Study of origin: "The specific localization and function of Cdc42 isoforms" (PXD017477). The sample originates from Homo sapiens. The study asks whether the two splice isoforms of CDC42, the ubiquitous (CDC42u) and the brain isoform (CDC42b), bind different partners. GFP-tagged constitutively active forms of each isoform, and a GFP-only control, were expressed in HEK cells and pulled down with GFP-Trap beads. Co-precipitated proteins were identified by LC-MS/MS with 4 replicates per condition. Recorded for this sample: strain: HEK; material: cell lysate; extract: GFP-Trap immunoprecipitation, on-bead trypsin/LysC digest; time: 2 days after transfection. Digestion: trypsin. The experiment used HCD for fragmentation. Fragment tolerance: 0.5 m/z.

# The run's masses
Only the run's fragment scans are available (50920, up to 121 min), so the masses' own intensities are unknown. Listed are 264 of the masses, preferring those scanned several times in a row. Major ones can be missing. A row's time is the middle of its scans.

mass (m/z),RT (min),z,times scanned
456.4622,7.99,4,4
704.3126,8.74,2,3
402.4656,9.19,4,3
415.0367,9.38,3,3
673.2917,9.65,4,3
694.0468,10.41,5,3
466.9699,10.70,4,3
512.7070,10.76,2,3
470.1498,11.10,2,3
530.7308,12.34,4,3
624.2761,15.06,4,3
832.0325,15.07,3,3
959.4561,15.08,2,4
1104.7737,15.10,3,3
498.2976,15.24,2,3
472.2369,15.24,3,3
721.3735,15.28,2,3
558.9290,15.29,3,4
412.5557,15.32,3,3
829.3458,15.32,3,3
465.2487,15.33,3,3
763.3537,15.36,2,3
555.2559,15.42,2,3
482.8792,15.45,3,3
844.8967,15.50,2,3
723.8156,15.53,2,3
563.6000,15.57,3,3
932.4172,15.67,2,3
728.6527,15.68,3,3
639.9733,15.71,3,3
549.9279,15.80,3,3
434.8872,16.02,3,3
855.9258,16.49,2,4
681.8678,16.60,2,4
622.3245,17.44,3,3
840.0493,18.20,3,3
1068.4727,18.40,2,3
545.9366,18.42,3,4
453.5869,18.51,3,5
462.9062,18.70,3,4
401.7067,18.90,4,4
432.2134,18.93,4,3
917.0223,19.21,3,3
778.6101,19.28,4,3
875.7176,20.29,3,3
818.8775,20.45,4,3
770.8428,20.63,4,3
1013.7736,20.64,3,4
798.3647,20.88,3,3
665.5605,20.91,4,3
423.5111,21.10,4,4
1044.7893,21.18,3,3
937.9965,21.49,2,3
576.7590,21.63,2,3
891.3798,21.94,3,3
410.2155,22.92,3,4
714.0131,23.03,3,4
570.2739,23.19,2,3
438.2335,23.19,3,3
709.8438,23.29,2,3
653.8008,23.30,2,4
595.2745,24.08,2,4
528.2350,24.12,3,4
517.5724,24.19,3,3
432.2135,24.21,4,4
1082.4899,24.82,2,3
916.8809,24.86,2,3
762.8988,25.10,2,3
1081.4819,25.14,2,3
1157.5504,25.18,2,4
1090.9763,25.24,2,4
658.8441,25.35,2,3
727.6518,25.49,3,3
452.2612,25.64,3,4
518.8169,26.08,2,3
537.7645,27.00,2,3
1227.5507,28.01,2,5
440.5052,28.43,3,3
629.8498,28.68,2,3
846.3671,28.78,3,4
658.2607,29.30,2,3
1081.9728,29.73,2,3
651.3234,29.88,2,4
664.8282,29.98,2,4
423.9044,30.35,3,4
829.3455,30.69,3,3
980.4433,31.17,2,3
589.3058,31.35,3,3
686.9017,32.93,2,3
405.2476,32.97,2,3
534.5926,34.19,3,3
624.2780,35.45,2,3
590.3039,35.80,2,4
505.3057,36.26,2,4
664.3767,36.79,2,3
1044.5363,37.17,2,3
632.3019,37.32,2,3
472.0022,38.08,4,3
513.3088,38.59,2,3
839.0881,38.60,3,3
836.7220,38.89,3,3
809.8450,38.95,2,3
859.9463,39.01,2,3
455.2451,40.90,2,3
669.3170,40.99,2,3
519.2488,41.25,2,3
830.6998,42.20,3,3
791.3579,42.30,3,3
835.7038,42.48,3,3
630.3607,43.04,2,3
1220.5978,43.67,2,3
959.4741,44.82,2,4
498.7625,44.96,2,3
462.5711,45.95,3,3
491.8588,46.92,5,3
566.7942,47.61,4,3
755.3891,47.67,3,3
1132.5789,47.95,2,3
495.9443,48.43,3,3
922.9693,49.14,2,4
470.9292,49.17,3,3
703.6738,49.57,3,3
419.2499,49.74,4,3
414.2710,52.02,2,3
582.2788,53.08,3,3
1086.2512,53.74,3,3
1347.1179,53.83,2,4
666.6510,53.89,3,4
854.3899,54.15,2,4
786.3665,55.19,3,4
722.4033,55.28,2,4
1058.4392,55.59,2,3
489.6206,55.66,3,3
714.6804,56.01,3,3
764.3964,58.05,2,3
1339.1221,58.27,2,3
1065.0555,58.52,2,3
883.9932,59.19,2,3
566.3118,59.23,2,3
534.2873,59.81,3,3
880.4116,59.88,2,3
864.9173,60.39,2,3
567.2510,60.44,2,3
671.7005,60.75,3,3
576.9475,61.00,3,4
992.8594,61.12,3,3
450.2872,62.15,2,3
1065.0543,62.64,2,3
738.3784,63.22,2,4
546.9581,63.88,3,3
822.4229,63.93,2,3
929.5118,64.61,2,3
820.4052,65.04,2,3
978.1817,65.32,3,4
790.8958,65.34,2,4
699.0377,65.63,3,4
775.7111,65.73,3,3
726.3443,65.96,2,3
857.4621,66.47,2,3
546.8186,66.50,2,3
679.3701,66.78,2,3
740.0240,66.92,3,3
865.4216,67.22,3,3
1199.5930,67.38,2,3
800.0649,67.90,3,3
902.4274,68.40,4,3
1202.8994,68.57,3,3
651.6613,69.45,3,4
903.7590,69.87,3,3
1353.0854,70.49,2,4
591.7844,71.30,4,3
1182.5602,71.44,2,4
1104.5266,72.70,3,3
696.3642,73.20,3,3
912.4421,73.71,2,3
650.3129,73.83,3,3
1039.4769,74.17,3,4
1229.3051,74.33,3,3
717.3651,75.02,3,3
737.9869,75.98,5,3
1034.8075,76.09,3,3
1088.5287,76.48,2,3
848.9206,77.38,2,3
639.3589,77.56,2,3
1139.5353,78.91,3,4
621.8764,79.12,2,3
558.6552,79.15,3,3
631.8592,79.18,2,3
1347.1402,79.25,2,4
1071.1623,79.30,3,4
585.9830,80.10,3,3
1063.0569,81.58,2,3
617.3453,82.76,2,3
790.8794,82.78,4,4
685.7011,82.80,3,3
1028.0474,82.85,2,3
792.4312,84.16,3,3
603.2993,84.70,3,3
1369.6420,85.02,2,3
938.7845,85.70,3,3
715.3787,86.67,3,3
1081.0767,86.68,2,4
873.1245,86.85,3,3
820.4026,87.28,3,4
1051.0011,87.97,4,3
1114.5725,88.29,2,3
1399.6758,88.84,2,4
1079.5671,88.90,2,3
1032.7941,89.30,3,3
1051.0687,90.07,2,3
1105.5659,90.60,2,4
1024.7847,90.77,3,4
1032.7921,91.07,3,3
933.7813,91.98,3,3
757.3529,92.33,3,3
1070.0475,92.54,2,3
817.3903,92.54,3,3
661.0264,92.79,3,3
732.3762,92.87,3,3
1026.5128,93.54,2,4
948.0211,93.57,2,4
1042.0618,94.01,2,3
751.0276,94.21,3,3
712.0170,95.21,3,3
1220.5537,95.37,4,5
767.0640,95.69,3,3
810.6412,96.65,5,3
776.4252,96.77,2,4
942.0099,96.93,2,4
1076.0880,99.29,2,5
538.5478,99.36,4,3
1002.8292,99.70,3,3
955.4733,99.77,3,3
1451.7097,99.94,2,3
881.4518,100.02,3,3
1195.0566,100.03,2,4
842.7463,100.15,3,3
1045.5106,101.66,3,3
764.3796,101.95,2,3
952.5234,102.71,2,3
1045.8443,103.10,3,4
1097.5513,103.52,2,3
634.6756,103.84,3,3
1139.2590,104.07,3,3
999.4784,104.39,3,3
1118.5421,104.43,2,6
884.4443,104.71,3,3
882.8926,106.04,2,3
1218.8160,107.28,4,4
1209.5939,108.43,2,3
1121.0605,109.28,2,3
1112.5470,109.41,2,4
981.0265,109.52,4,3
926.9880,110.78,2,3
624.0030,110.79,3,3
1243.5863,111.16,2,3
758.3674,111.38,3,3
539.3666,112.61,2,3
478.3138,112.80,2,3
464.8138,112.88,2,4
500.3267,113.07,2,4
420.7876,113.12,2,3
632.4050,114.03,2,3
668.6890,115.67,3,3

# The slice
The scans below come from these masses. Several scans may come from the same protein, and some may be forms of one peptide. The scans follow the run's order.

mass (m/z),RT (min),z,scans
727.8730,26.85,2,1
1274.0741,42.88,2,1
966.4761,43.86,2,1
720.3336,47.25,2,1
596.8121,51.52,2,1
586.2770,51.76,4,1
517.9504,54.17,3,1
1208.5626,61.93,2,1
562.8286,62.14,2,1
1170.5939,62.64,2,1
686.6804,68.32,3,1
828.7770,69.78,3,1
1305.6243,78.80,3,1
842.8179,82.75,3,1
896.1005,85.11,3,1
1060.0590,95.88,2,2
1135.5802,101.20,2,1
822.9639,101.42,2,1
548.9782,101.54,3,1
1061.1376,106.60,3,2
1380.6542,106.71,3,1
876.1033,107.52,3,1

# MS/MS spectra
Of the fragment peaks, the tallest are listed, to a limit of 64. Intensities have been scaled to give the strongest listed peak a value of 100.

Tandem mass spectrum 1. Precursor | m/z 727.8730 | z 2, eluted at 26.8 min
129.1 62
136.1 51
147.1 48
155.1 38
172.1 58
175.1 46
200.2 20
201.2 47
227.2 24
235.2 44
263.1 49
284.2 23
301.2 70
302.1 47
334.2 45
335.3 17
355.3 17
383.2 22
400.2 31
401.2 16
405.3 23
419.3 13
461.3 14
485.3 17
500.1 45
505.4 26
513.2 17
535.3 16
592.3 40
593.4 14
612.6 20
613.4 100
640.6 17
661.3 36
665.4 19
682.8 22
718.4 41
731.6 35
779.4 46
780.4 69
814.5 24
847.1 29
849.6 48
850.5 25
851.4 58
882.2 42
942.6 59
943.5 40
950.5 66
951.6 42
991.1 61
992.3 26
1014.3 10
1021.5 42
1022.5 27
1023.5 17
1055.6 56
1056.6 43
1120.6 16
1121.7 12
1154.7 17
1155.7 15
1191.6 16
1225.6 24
Suggested sequence: GNEVLYNGFTGRK (confidence 99%)
Fragment ions: 147.1 is y1, 461.3 is y4, 665.4 is y6, 779.4 is y7, 942.6 is y8, 1055.6 is y9, 1154.7 is y10, 172.1 is b2, 301.2 is b3, 400.2 is b4, 513.2 is b5, 129.1 is y1-H2O, 284.2 is b3-NH3, 383.2 is b4-NH3, 485.3 is a5, 136.1 is Imm-Y, 943.5 is y8 M+1, 1056.6 is y9 M+1, 1155.7 is y10 M+1

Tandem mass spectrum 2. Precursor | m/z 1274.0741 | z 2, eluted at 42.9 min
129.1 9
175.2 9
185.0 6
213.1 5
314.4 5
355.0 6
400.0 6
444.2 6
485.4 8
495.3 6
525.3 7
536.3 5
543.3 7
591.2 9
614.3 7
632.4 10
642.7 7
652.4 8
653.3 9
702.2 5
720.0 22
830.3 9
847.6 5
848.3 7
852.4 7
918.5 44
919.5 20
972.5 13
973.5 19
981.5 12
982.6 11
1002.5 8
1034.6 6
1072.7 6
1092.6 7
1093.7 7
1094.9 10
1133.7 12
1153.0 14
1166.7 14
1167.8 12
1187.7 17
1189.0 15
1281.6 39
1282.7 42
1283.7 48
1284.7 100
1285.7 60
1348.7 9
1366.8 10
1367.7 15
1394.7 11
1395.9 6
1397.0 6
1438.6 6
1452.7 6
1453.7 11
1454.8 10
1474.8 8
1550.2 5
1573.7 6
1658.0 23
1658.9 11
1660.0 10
Suggested sequence: VDSAATSGYEIGNPPDYRGQSCMK selected as M+1 (confidence 90%)
Fragment ions: 653.3 is y6, 972.5 is y8, 1281.6 is y11, 1452.7 is y13, 848.3 is y15 2+, 444.2 is b5, 632.4 is b7, 852.4 is b9, 981.5 is b10, 129.1 is y1-H2O, 355.0 is b4-H2O, 614.3 is b7-H2O, 1133.7 is b12-H2O, 1166.7 is y22 2+ or y10-H2O

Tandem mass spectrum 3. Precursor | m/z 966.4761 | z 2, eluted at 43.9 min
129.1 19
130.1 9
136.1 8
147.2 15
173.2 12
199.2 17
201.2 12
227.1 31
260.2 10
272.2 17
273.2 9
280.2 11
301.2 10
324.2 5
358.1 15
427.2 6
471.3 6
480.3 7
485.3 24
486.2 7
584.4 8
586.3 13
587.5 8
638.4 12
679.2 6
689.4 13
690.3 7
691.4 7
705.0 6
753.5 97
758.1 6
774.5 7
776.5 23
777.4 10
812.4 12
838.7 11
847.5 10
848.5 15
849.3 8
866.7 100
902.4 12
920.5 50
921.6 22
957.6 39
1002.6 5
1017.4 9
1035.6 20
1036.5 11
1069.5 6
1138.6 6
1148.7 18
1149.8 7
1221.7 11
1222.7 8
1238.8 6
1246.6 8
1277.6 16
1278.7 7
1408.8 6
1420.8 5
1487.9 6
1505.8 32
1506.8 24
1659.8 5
Suggested sequence: EAPEPMELDGPKGTGYIK (confidence 99%)
Fragment ions: 147.2 is y1, 260.2 is y2, 480.3 is y4, 638.4 is y6, 920.5 is y9, 1035.6 is y10, 1148.7 is y11, 1408.8 is y13, 705.0 is y13 2+, 1505.8 is y14, 753.5 is y14 2+, 866.7 is y16 2+, 201.2 is b2, 427.2 is b4, 1069.5 is b10, 129.1 is y1-H2O, 1487.9 is y14-H2O, 280.2 is b3-H2O, 173.2 is a2, 1138.6 is a11, 1277.6 is y12 or b12-NH3, 957.6 is precursor-H2O 2+, 136.1 is Imm-Y, 921.6 is y9 M+1, 1036.5 is y10 M+1, 1149.8 is y11 M+1, 1506.8 is y14 M+1

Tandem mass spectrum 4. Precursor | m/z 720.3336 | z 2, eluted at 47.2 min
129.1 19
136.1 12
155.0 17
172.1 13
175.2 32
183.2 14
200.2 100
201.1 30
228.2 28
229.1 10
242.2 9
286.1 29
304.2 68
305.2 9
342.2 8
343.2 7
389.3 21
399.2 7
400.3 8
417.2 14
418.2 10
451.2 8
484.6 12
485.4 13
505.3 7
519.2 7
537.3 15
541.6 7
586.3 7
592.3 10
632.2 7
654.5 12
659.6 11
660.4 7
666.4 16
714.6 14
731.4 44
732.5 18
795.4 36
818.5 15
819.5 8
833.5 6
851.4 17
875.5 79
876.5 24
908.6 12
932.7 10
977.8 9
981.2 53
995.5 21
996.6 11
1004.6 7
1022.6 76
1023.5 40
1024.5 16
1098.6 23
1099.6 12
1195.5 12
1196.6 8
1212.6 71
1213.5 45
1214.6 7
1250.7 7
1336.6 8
Suggested sequence: NINCSIEESFQR (confidence 90%)
Fragment ions: 175.2 is y1, 537.3 is y4, 666.4 is y5, 795.4 is y6, 908.6 is y7, 995.5 is y8, 1098.6 is y9, 1212.6 is y10, 228.2 is b2, 342.2 is b3, 519.2 is y4-H2O, 389.3 is y6-H2O 2+, 1195.5 is y10-NH3, 654.5 is y11-H2O 2+, 200.2 is a2, 417.2 is a4, 996.6 is y8 M+1, 1099.6 is y9 M+1, 1196.6 is y10-NH3 M+1, 1213.5 is y10 M+1

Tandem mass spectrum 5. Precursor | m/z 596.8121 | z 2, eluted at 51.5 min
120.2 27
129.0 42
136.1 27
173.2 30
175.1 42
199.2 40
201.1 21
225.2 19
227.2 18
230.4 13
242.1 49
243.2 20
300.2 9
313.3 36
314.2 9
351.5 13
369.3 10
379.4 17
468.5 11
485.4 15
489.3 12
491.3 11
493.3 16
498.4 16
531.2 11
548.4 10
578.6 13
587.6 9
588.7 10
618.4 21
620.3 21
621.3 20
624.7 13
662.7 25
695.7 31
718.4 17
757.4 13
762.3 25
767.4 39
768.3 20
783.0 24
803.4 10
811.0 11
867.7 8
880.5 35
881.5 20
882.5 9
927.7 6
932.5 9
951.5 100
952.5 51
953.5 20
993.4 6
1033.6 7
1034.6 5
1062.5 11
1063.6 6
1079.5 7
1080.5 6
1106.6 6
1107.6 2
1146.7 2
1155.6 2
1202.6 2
Suggested sequence: IQALFENAMR (confidence 99%)
Fragment ions: 175.1 is y1, 491.3 is y4, 620.3 is y5, 767.4 is y6, 880.5 is y7, 951.5 is y8, 1079.5 is y9, 242.1 is b2, 313.3 is b3, 1062.5 is y9-NH3, 225.2 is b2-NH3, 120.2 is Imm-F, 768.3 is y6 M+1, 881.5 is y7 M+1, 952.5 is y8 M+1, 1063.6 is y9-NH3 M+1

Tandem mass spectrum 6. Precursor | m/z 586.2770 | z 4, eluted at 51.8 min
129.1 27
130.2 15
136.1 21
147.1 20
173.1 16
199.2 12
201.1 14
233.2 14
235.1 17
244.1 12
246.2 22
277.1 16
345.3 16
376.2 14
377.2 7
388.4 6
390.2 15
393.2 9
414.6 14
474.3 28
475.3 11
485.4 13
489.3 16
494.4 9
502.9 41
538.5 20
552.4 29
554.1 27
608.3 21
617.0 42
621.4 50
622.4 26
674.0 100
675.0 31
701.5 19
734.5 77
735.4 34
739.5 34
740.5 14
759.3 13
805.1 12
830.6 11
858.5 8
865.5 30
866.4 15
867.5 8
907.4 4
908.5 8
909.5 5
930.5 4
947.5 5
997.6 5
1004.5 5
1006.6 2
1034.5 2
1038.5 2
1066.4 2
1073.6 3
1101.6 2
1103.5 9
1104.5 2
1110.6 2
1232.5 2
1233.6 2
Suggested sequence: MNGHHQQNGVENMMLFEVVK (confidence 99%)
Fragment ions: 147.1 is y1, 246.2 is y2, 345.3 is y3, 173.1 is y3 2+, 474.3 is y4, 621.4 is y5, 734.5 is y6, 865.5 is y7, 1110.6 is y9, 947.5 is b8, 1004.5 is b9, 502.9 is b9 2+, 1103.5 is b10, 552.4 is b10 2+, 1232.5 is b11, 617.0 is b11 2+, 674.0 is b12 2+, 739.5 is b13 2+, 805.1 is b14 2+, 129.1 is y1-H2O, 475.3 is y4 M+1, 622.4 is y5 M+1, 735.4 is y6 M+1, 866.4 is y7 M+1, 1104.5 is b10 M+1, 1233.6 is b11 M+1

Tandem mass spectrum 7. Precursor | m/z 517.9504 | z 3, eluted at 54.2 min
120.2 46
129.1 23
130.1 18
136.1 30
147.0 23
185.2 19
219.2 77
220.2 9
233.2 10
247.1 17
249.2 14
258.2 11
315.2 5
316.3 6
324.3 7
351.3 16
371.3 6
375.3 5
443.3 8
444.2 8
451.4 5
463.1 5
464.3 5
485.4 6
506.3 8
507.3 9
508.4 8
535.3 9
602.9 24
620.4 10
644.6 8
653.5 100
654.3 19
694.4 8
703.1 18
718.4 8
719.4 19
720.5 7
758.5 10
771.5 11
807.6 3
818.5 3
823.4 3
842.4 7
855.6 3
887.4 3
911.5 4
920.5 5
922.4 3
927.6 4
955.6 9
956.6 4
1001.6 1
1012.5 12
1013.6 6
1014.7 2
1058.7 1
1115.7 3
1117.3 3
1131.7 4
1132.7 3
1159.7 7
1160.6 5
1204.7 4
Suggested sequence: FVTSCSRPPLLGFK (confidence 90%)
Fragment ions: 147.0 is y1, 351.3 is y3, 771.5 is y7, 927.6 is y8, 1014.7 is y9, 1204.7 is y11, 602.9 is y11 2+, 653.5 is y12 2+, 703.1 is y13 2+, 247.1 is b2, 129.1 is y1-H2O, 644.6 is y12-H2O 2+, 219.2 is a2, 120.2 is Imm-F

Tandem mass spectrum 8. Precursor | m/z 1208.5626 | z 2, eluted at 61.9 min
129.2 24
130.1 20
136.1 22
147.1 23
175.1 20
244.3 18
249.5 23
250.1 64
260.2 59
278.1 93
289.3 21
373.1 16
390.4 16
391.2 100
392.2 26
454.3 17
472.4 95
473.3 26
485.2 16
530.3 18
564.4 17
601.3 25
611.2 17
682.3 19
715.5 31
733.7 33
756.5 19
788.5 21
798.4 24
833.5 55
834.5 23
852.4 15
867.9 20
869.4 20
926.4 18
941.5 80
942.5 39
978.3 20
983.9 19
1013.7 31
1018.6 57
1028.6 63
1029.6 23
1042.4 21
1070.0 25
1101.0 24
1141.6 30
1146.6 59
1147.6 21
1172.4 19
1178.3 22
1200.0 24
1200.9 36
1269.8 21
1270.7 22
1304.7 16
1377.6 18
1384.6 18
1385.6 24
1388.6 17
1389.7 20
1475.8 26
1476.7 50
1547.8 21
Suggested sequence: NYIYEDAYDKLSPENEPDLK (confidence 99%)
Fragment ions: 147.1 is y1, 260.2 is y2, 472.4 is y4, 601.3 is y5, 715.5 is y6, 941.5 is y8, 1028.6 is y9, 1141.6 is y10, 1269.8 is y11, 1384.6 is y12, 1547.8 is y13, 1013.7 is y17 2+, 278.1 is b2, 391.2 is b3, 798.4 is b6, 869.4 is b7, 1388.6 is b11, 1475.8 is b12, 129.2 is y1-H2O, 454.3 is y4-H2O, 852.4 is b7-NH3, 250.1 is a2, 1070.0 is y18 2+ or b18-H2O 2+, 136.1 is Imm-Y, 392.2 is b3 M+1, 473.3 is y4 M+1, 942.5 is y8 M+1, 1029.6 is y9 M+1

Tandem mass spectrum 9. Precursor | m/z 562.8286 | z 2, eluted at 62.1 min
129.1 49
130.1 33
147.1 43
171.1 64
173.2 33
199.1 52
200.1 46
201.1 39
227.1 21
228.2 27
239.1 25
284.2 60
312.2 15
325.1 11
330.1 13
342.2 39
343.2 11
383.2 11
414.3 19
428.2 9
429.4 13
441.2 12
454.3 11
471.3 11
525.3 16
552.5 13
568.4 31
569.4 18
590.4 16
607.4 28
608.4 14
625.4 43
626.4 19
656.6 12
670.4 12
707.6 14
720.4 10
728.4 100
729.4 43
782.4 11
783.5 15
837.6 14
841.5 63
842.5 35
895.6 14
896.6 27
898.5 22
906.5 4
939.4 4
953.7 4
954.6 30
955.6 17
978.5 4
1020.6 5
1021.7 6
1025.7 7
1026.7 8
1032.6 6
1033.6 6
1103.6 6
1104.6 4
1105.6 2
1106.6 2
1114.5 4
Suggested sequence: VALLCGPPGLGK (confidence 90%)
Fragment ions: 147.1 is y1, 471.3 is y5, 568.4 is y6, 625.4 is y7, 728.4 is y8, 841.5 is y9, 954.6 is y10, 1025.7 is y11, 171.1 is b2, 284.2 is b3, 978.5 is b11, 129.1 is y1-H2O, 454.3 is y5-NH3, 607.4 is y7-H2O, 626.4 is y7 M+1, 729.4 is y8 M+1, 842.5 is y9 M+1, 955.6 is y10 M+1

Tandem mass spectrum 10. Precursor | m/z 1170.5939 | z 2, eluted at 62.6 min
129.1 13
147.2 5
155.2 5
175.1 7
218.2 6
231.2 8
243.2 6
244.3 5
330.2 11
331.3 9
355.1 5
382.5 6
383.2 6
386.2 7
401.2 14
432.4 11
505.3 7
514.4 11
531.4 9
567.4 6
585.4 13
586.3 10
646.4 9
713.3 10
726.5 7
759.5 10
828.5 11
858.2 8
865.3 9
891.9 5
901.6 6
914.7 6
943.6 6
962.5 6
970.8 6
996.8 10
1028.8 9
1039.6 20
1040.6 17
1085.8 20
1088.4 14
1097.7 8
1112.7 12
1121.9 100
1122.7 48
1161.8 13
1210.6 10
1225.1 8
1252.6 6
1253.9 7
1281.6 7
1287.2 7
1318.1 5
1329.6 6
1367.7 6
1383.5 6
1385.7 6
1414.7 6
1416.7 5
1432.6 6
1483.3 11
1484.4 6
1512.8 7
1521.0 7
Suggested sequence: TEVALAKDMES(+79.97)PTKLDVTLAK (confidence 95%)
Fragment ions: 147.2 is y1, 218.2 is y2, 331.3 is y3, 432.4 is y4, 531.4 is y5, 646.4 is y6, 759.5 is y7, 1085.8 is y10, 1252.6 is y11, 1512.8 is y13, 231.2 is b2, 330.2 is b3, 401.2 is b4, 585.4 is b6, 713.3 is b7, 828.5 is b8, 1088.4 is b10, 1097.7 is b20 2+, 129.1 is y1-H2O, 1414.7 is y13-H3PO4, 865.3 is y16-H3PO4 2+, 383.2 is b4-H2O, 567.4 is b6-H2O, 514.4 is b5 or y5-NH3, 1121.9 is precursor-H3PO4 2+, 1161.8 is precursor-H2O 2+

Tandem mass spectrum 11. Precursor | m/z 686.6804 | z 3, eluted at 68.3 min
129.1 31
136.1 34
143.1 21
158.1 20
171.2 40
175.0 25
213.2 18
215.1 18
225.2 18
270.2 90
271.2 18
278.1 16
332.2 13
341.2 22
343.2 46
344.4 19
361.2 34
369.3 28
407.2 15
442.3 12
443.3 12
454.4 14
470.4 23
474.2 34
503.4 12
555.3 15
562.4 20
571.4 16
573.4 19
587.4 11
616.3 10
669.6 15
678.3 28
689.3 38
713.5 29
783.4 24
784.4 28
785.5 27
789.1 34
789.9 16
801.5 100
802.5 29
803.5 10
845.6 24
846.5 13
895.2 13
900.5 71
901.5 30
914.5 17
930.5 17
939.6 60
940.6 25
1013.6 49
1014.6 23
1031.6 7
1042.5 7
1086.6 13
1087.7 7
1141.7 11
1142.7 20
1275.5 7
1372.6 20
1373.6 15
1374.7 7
Suggested sequence: GLVVLGFPCNQFGHQENAK (confidence 90%)
Fragment ions: 332.2 is y3, 783.4 is y7, 930.5 is y8, 1275.5 is y11, 1372.6 is y12, 789.1 is y14 2+, 845.6 is y15 2+, 895.2 is y16 2+, 171.2 is b2, 270.2 is b3, 369.3 is b4, 129.1 is y1-H2O, 571.4 is y5-H2O, 143.1 is a2, 341.2 is a4, 1373.6 is y12 M+1

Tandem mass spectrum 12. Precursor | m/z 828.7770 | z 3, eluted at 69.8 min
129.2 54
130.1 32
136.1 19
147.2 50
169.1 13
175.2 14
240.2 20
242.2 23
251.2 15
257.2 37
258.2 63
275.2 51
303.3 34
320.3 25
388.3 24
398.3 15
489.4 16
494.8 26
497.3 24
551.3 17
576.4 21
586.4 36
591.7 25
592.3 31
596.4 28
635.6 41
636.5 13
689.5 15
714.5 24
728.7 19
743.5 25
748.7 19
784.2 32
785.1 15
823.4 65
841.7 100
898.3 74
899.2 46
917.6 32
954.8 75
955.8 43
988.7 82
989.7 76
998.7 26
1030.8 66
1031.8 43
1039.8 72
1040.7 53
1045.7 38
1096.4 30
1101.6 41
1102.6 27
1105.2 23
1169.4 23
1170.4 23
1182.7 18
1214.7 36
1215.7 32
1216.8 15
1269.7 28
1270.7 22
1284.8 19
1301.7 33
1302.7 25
Suggested sequence: YRPQTLNDLISHQDILSTIQK selected as M+1 (confidence 65%) / YRPQ(+0.98)TLNDLISHQDILSTIQK (confidence 5%)
Fragment ions for the leading candidate: 147.2 is y1, 275.2 is y2, 388.3 is y3, 489.4 is y4, 576.4 is y5, 689.5 is y6, 917.6 is y8, 1045.7 is y9, 1182.7 is y10, 591.7 is y10 2+, 1269.7 is y11, 635.6 is y11 2+, 748.7 is y13 2+, 320.3 is b2, 494.8 is b8 2+, 1101.6 is b9, 551.3 is b9 2+, 1214.7 is b10, 1301.7 is b11, 784.2 is b13 2+, 841.7 is b14 2+, 898.3 is b15 2+, 954.8 is b16 2+, 1105.2 is b19 2+, 1169.4 is b20 2+, 129.2 is y1-H2O, 257.2 is y2-H2O, 136.1 is Imm-Y, 1102.6 is b9 M+1, 1215.7 is b10 M+1, 1270.7 is y11 M+1, 1302.7 is b11 M+1

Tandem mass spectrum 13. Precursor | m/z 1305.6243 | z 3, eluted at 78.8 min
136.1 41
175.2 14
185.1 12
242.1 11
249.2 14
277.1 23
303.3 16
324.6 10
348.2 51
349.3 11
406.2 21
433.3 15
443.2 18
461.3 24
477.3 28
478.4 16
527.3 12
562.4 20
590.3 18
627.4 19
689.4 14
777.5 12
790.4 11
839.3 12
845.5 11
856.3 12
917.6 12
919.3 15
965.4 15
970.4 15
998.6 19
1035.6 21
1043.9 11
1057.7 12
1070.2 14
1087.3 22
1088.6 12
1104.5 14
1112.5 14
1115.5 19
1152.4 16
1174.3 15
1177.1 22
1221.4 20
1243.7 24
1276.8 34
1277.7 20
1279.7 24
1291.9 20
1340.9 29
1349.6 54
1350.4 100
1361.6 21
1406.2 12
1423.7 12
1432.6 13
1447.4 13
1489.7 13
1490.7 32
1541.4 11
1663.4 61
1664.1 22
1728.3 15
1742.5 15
Suggested sequence: ALYLEPTEDLAPAQEVGEAPSQEDERSALDVASEQR selected as M+1 (confidence 30%) / ALYLEPTEDLAPAQ(+0.98)EVGEAPSQEDERSALDVASEQR (confidence 5%)
Fragment ions for the leading candidate: 175.2 is y1, 303.3 is y2, 689.4 is y6, 1087.3 is y20 2+, 1349.6 is y25 2+, 185.1 is b2, 348.2 is b3, 461.3 is b4, 970.4 is y9-H2O, 1340.9 is y25-H2O 2+, 443.2 is b4-H2O, 433.3 is a4, 562.4 is a5, 590.3 is y5 or b5, 917.6 is y8 or b8, 136.1 is Imm-Y

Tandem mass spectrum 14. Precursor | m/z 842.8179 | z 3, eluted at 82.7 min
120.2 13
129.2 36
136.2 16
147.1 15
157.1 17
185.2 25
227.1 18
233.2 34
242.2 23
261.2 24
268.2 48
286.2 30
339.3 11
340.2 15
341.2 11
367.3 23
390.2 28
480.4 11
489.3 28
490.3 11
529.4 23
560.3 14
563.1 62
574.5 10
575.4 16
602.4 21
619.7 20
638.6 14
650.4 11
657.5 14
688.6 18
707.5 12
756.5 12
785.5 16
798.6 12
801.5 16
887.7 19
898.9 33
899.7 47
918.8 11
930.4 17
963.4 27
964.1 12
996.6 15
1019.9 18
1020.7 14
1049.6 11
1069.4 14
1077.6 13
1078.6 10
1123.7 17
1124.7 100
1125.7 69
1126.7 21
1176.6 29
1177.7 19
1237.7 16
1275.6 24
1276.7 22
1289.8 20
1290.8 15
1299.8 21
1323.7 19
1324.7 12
Suggested sequence: FLEVIKPFCVILPEIQKPERK (confidence 90%)
Fragment ions: 147.1 is y1, 529.4 is y4, 657.5 is y5, 785.5 is y6, 1124.7 is y9, 563.1 is y9 2+, 1237.7 is y10, 619.7 is y10 2+, 898.9 is y15 2+, 963.4 is y16 2+, 1019.9 is y17 2+, 1069.4 is y18 2+, 756.5 is y19 3+, 261.2 is b2, 390.2 is b3, 489.3 is b4, 602.4 is b5, 1077.6 is b9, 1176.6 is b10, 1289.8 is b11, 129.2 is y1-H2O, 286.2 is y2-NH3, 233.2 is a2, 1049.6 is a9, 120.2 is Imm-F, 490.3 is b4 M+1, 1078.6 is b9 M+1, 1125.7 is y9 M+1, 1177.7 is b10 M+1, 1290.8 is b11 M+1

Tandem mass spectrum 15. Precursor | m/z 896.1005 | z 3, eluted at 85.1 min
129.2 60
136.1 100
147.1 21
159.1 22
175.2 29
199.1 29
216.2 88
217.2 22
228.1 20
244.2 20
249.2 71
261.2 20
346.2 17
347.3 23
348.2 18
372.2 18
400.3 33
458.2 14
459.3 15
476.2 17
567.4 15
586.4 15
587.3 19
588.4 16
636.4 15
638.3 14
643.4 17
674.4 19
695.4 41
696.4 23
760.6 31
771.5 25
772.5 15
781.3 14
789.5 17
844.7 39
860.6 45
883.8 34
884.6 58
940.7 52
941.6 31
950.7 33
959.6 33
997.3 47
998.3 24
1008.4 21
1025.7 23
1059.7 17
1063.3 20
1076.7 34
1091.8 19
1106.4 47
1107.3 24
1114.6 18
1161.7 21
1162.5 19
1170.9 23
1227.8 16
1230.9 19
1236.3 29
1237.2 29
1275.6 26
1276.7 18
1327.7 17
Suggested sequence: SQMESMLISGYALNCVVGSQGMPKR (confidence 90%)
Fragment ions: 175.2 is y1, 400.3 is y3, 588.4 is y5, 860.6 is y8, 959.6 is y9, 1161.7 is y11, 1275.6 is y12, 638.3 is y12 2+, 883.8 is y17 2+, 940.7 is y18 2+, 997.3 is y19 2+, 1106.4 is y21 2+, 1170.9 is y22 2+, 1236.3 is y23 2+, 216.2 is b2, 347.3 is b3, 476.2 is b4, 199.1 is b2-NH3, 458.2 is b4-H2O, 459.3 is b4-NH3, 136.1 is Imm-Y, 1162.5 is y11 M+1, 1276.7 is y12 M+1

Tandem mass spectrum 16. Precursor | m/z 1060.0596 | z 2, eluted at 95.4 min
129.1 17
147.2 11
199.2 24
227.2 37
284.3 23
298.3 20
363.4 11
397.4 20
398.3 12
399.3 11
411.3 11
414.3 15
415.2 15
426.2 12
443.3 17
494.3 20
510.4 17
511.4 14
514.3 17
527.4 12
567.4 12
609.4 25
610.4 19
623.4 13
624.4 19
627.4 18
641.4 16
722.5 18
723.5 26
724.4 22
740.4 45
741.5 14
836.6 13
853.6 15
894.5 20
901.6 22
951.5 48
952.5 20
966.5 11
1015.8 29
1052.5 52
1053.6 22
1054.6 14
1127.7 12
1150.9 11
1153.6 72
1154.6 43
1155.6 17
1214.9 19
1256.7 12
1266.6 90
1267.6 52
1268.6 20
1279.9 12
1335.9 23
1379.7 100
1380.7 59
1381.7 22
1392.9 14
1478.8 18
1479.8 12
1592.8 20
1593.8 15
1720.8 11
Suggested sequence: ILATGANVILTTGGIDDMCLK (confidence 90%)
Fragment ions: 147.2 is y1, 363.4 is y3, 494.3 is y4, 609.4 is y5, 894.5 is y8, 951.5 is y9, 1052.5 is y10, 1153.6 is y11, 1266.6 is y12, 1379.7 is y13, 1478.8 is y14, 1592.8 is y15, 1720.8 is y17, 227.2 is b2, 298.3 is b3, 399.3 is b4, 527.4 is b6, 641.4 is b7, 740.4 is b8, 853.6 is b9, 129.1 is y1-H2O, 623.4 is b7-H2O, 624.4 is b7-NH3, 722.5 is b8-H2O, 723.5 is b8-NH3, 836.6 is b9-NH3, 199.2 is a2, 741.5 is b8 M+1, 952.5 is y9 M+1, 1053.6 is y10 M+1, 1154.6 is y11 M+1, 1267.6 is y12 M+1, 1380.7 is y13 M+1, 1479.8 is y14 M+1, 1593.8 is y15 M+1

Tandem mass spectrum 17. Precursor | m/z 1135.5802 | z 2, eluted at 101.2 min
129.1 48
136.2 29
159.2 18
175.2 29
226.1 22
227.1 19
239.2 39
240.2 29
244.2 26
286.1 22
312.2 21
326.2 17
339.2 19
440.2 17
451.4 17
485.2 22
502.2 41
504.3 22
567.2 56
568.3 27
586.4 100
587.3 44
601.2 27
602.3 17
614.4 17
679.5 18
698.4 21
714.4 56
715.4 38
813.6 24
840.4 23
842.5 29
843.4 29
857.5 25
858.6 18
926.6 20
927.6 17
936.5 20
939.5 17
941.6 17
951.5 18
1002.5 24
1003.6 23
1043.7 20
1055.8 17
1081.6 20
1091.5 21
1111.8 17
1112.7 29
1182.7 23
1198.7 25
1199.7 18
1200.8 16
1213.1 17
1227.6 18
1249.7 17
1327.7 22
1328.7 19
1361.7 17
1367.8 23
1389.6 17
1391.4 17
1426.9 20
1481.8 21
Suggested sequence: TALMTAAENGQTAAVEFLLYR (confidence 90%)
Fragment ions: 175.2 is y1, 451.4 is y3, 840.4 is y6, 939.5 is y7, 1081.6 is y9, 1182.7 is y10, 1367.8 is y12, 1481.8 is y13, 286.1 is b3, 136.2 is Imm-Y

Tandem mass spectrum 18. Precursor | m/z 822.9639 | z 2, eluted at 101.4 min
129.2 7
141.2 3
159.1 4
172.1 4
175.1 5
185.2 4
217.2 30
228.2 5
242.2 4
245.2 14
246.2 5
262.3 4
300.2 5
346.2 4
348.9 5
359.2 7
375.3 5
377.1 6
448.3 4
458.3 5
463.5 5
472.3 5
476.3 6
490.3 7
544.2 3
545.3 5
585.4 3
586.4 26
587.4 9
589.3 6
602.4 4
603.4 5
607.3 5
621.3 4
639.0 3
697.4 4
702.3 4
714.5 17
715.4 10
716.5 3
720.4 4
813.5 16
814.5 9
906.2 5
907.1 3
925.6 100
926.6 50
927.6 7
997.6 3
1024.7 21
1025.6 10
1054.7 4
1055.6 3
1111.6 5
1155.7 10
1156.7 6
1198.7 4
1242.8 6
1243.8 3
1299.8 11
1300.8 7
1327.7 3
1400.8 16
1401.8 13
Suggested sequence: MITGSMVPLLQVISR (confidence 99%)
Fragment ions: 175.1 is y1, 262.3 is y2, 602.4 is y5, 715.4 is y6, 925.6 is y8, 463.5 is y8 2+, 1024.7 is y9, 1155.7 is y10, 1299.8 is y12, 1400.8 is y13, 245.2 is b2, 346.2 is b3, 490.3 is b5, 621.3 is b6, 720.4 is b7, 585.4 is y5-NH3, 697.4 is y6-H2O, 228.2 is b2-NH3, 472.3 is b5-H2O, 603.4 is b6-H2O, 702.3 is b7-H2O, 217.2 is a2, 716.5 is y6 M+1, 926.6 is y8 M+1, 1025.6 is y9 M+1, 1156.7 is y10 M+1, 1300.8 is y12 M+1, 1401.8 is y13 M+1

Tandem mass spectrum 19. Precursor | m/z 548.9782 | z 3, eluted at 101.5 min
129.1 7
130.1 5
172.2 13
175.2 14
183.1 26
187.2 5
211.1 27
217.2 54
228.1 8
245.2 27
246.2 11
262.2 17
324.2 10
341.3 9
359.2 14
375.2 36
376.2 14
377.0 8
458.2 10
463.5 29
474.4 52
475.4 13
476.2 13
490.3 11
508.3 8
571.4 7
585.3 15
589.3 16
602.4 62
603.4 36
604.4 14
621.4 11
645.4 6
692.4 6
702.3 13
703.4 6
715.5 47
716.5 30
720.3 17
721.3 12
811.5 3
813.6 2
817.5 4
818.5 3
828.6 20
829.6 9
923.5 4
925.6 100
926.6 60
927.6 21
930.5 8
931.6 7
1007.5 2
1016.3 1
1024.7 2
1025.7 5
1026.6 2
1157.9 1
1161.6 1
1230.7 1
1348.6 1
The same neutral mass as scan 18, in a different charge state and at about the same time. Shared peaks include scan 18's b7, y1, y2, y5, y6, y8, y8 2+ and y9.
Suggested sequence: MITGSMVPLLQVISR (confidence 99%)
Fragment ions: 175.2 is y1, 262.2 is y2, 375.2 is y3, 474.4 is y4, 602.4 is y5, 715.5 is y6, 828.6 is y7, 925.6 is y8, 463.5 is y8 2+, 1024.7 is y9, 245.2 is b2, 490.3 is b5, 621.4 is b6, 720.3 is b7, 817.5 is b8, 930.5 is b9, 585.3 is y5-NH3, 811.5 is y7-NH3, 228.1 is b2-NH3, 702.3 is b7-H2O, 217.2 is a2, 475.4 is y4 M+1, 703.4 is b7-H2O M+1, 829.6 is y7 M+1, 926.6 is y8 M+1

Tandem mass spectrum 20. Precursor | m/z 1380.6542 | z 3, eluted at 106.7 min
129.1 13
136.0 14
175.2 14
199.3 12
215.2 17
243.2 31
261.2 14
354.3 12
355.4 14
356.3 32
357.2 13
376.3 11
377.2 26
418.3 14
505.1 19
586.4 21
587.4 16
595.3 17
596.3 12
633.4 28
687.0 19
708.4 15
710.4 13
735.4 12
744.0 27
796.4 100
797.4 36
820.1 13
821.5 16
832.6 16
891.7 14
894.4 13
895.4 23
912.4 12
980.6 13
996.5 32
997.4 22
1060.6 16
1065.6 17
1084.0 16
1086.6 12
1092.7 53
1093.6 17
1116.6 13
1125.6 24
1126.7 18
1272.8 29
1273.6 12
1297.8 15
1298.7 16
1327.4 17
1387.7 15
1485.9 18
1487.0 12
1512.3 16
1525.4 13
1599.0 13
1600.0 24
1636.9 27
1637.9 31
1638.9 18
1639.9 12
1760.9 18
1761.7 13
Suggested sequence: IELLGSYDPQKQ[+0.9840]LIIEDPYYGNDSDFETVYQQCVR (confidence 25%) / IELLGSYDPQ[+0.9840]KQLIIEDPYYGNDSDFETVYQQCVR (confidence 25%) / IELLGSYDPQKQLIIEDPYYGNDSDFETVYQQCVR selected as M+1 (confidence 20%) / IELLGSYDPQKQLIIEDPYYGN[+0.9840]DSDFETVYQQCVR (confidence 15%)
Fragment ions for the leading candidate: 175.2 is y1, 377.2 is y3, 633.4 is y5, 796.4 is y6, 895.4 is y7, 996.5 is y8, 1125.6 is y9, 1272.8 is y10, 1387.7 is y11, 1760.9 is y15, 1092.7 is y18 2+, 243.2 is b2, 356.3 is b3, 1116.6 is b10, 744.0 is b13 2+, 1600.0 is b14, 595.3 is b6-H2O, 215.2 is a2, 136.0 is Imm-Y, 797.4 is y6 M+1, 997.4 is y8 M+1, 1126.7 is y9 M+1, 1273.6 is y10 M+1

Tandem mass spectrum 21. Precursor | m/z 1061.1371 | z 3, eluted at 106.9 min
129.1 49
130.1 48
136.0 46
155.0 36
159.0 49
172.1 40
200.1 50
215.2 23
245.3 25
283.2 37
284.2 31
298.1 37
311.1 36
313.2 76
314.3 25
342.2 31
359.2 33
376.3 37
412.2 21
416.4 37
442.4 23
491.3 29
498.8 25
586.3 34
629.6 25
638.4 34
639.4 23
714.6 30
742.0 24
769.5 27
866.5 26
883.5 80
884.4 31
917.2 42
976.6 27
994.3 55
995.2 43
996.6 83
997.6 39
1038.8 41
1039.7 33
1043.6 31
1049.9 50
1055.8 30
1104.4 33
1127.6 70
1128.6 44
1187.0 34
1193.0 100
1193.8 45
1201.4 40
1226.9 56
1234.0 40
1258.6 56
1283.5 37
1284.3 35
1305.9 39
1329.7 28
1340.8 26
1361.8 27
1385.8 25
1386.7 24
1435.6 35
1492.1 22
Suggested sequence: QALVNCNWSSFND[-18.0106]ETCLM[+15.9949]MINMFDKTK (confidence 15%) / QALVNCNWSSFNDE[-18.0106]TCLM[+15.9949]MINMFDKTK (confidence 10%) / QALVNCNWSSFNDET[-18.0106]CLM[+15.9949]MINMFDKTK (confidence 5%)
Localization is not certain.
Fragment ions for the leading candidate: 376.3 is y3, 491.3 is y4, 638.4 is y5, 769.5 is y6, 883.5 is y7, 442.4 is y7 2+, 996.6 is y8, 498.8 is y8 2+, 1127.6 is y9, 1385.8 is y23 2+, 1435.6 is y24 2+, 1492.1 is y25 2+, 200.1 is b2, 313.2 is b3, 412.2 is b4, 129.1 is y1-H2O, 866.5 is y7-NH3, 172.1 is a2, 159.0 is Imm-W, 884.4 is y7 M+1, 997.6 is y8 M+1, 1128.6 is y9 M+1

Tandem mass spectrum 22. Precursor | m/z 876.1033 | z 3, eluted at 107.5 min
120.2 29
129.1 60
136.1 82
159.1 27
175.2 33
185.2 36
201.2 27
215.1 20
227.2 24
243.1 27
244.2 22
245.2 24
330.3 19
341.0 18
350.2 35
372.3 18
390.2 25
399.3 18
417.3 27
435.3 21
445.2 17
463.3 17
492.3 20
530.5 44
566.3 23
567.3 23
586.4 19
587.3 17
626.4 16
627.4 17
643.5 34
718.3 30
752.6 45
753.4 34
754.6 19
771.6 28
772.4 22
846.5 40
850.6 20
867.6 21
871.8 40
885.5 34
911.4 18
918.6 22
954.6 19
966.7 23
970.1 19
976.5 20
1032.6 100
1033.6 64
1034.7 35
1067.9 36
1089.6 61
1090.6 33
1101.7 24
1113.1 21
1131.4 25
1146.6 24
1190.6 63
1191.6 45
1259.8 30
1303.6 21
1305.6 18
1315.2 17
Suggested sequence: YADICPEPSPYSITGFNQILLER (confidence 90%)
Fragment ions: 175.2 is y1, 417.3 is y3, 530.5 is y4, 643.5 is y5, 771.6 is y6, 885.5 is y7, 1032.6 is y8, 1089.6 is y9, 1190.6 is y10, 1303.6 is y11, 350.2 is b3, 463.3 is b4, 566.3 is b5, 976.5 is b9, 871.8 is b16 2+, 399.3 is y3-H2O, 626.4 is y5-NH3, 445.2 is b4-H2O or b8 2+, 120.2 is Imm-F, 136.1 is Imm-Y, 1033.6 is y8 M+1, 1090.6 is y9 M+1, 1191.6 is y10 M+1

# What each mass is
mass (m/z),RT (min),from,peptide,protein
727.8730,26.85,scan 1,GNEVLYNGFTGRK,POLR2B
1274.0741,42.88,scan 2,VDSAATSGYEIGNPPDYRGQSCMK selected as M+1,ACP1
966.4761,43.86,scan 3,EAPEPMELDGPKGTGYIK,STAT1
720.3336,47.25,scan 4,NINCSIEESFQR,HMGCL
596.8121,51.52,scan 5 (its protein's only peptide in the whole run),IQALFENAMR,NRDE2 (rests on one peptide)
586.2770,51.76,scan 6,MNGHHQQNGVENMMLFEVVK,STAG2
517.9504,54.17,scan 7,FVTSCSRPPLLGFK,UBE3C
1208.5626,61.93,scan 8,NYIYEDAYDKLSPENEPDLK,UBE3C
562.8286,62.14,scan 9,VALLCGPPGLGK,CHTF18
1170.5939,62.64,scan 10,TEVALAKDMES(+79.97)PTKLDVTLAK,MAP4
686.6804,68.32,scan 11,GLVVLGFPCNQFGHQENAK,GPX1
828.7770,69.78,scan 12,YRPQTLNDLISHQDILSTIQK selected as M+1 (uncertain),"RFC5, if the peptide is right"
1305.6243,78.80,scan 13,ALYLEPTEDLAPAQEVGEAPSQEDERSALDVASEQR selected as M+1 (only a guess),"SBF1, if the peptide is right"
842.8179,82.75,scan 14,FLEVIKPFCVILPEIQKPERK,SEC61A1
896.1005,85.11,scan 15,SQMESMLISGYALNCVVGSQGMPKR,TCP1
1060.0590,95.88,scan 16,ILATGANVILTTGGIDDMCLK,TCP1
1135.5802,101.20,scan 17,TALMTAAENGQTAAVEFLLYR,ANKRD52
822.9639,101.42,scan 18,MITGSMVPLLQVISR,UBE3C
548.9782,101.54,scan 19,MITGSMVPLLQVISR,UBE3C
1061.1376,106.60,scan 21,QALVNCNWSSFND[-18.0106]ETCLM[+15.9949]MINMFDKTK (only a guess),"PEF1, if the peptide is right"
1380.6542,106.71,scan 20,IELLGSYDPQKQ[+0.9840]LIIEDPYYGNDSDFETVYQQCVR (modification uncertain),ACP1
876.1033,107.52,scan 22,YADICPEPSPYSITGFNQILLER,MYO19

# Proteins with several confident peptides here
- Scans 2 and 20: 2 peptides of Low molecular weight phosphotyrosine protein phosphatase (ACP1, P24666). These scans cover residues 42-65 and 114-148 of its 158 residues.
- Scans 7, 8, 18 and 19: 3 peptides of Ubiquitin-protein ligase E3C (UBE3C, Q15386). These scans cover residues 470-484, 730-749 and 1014-1027 of its 1083 residues.
- Scans 15 and 16: 2 peptides of T-complex protein 1 subunit alpha (TCP1, P17987). These scans cover residues 204-228 and 278-298 of its 556 residues.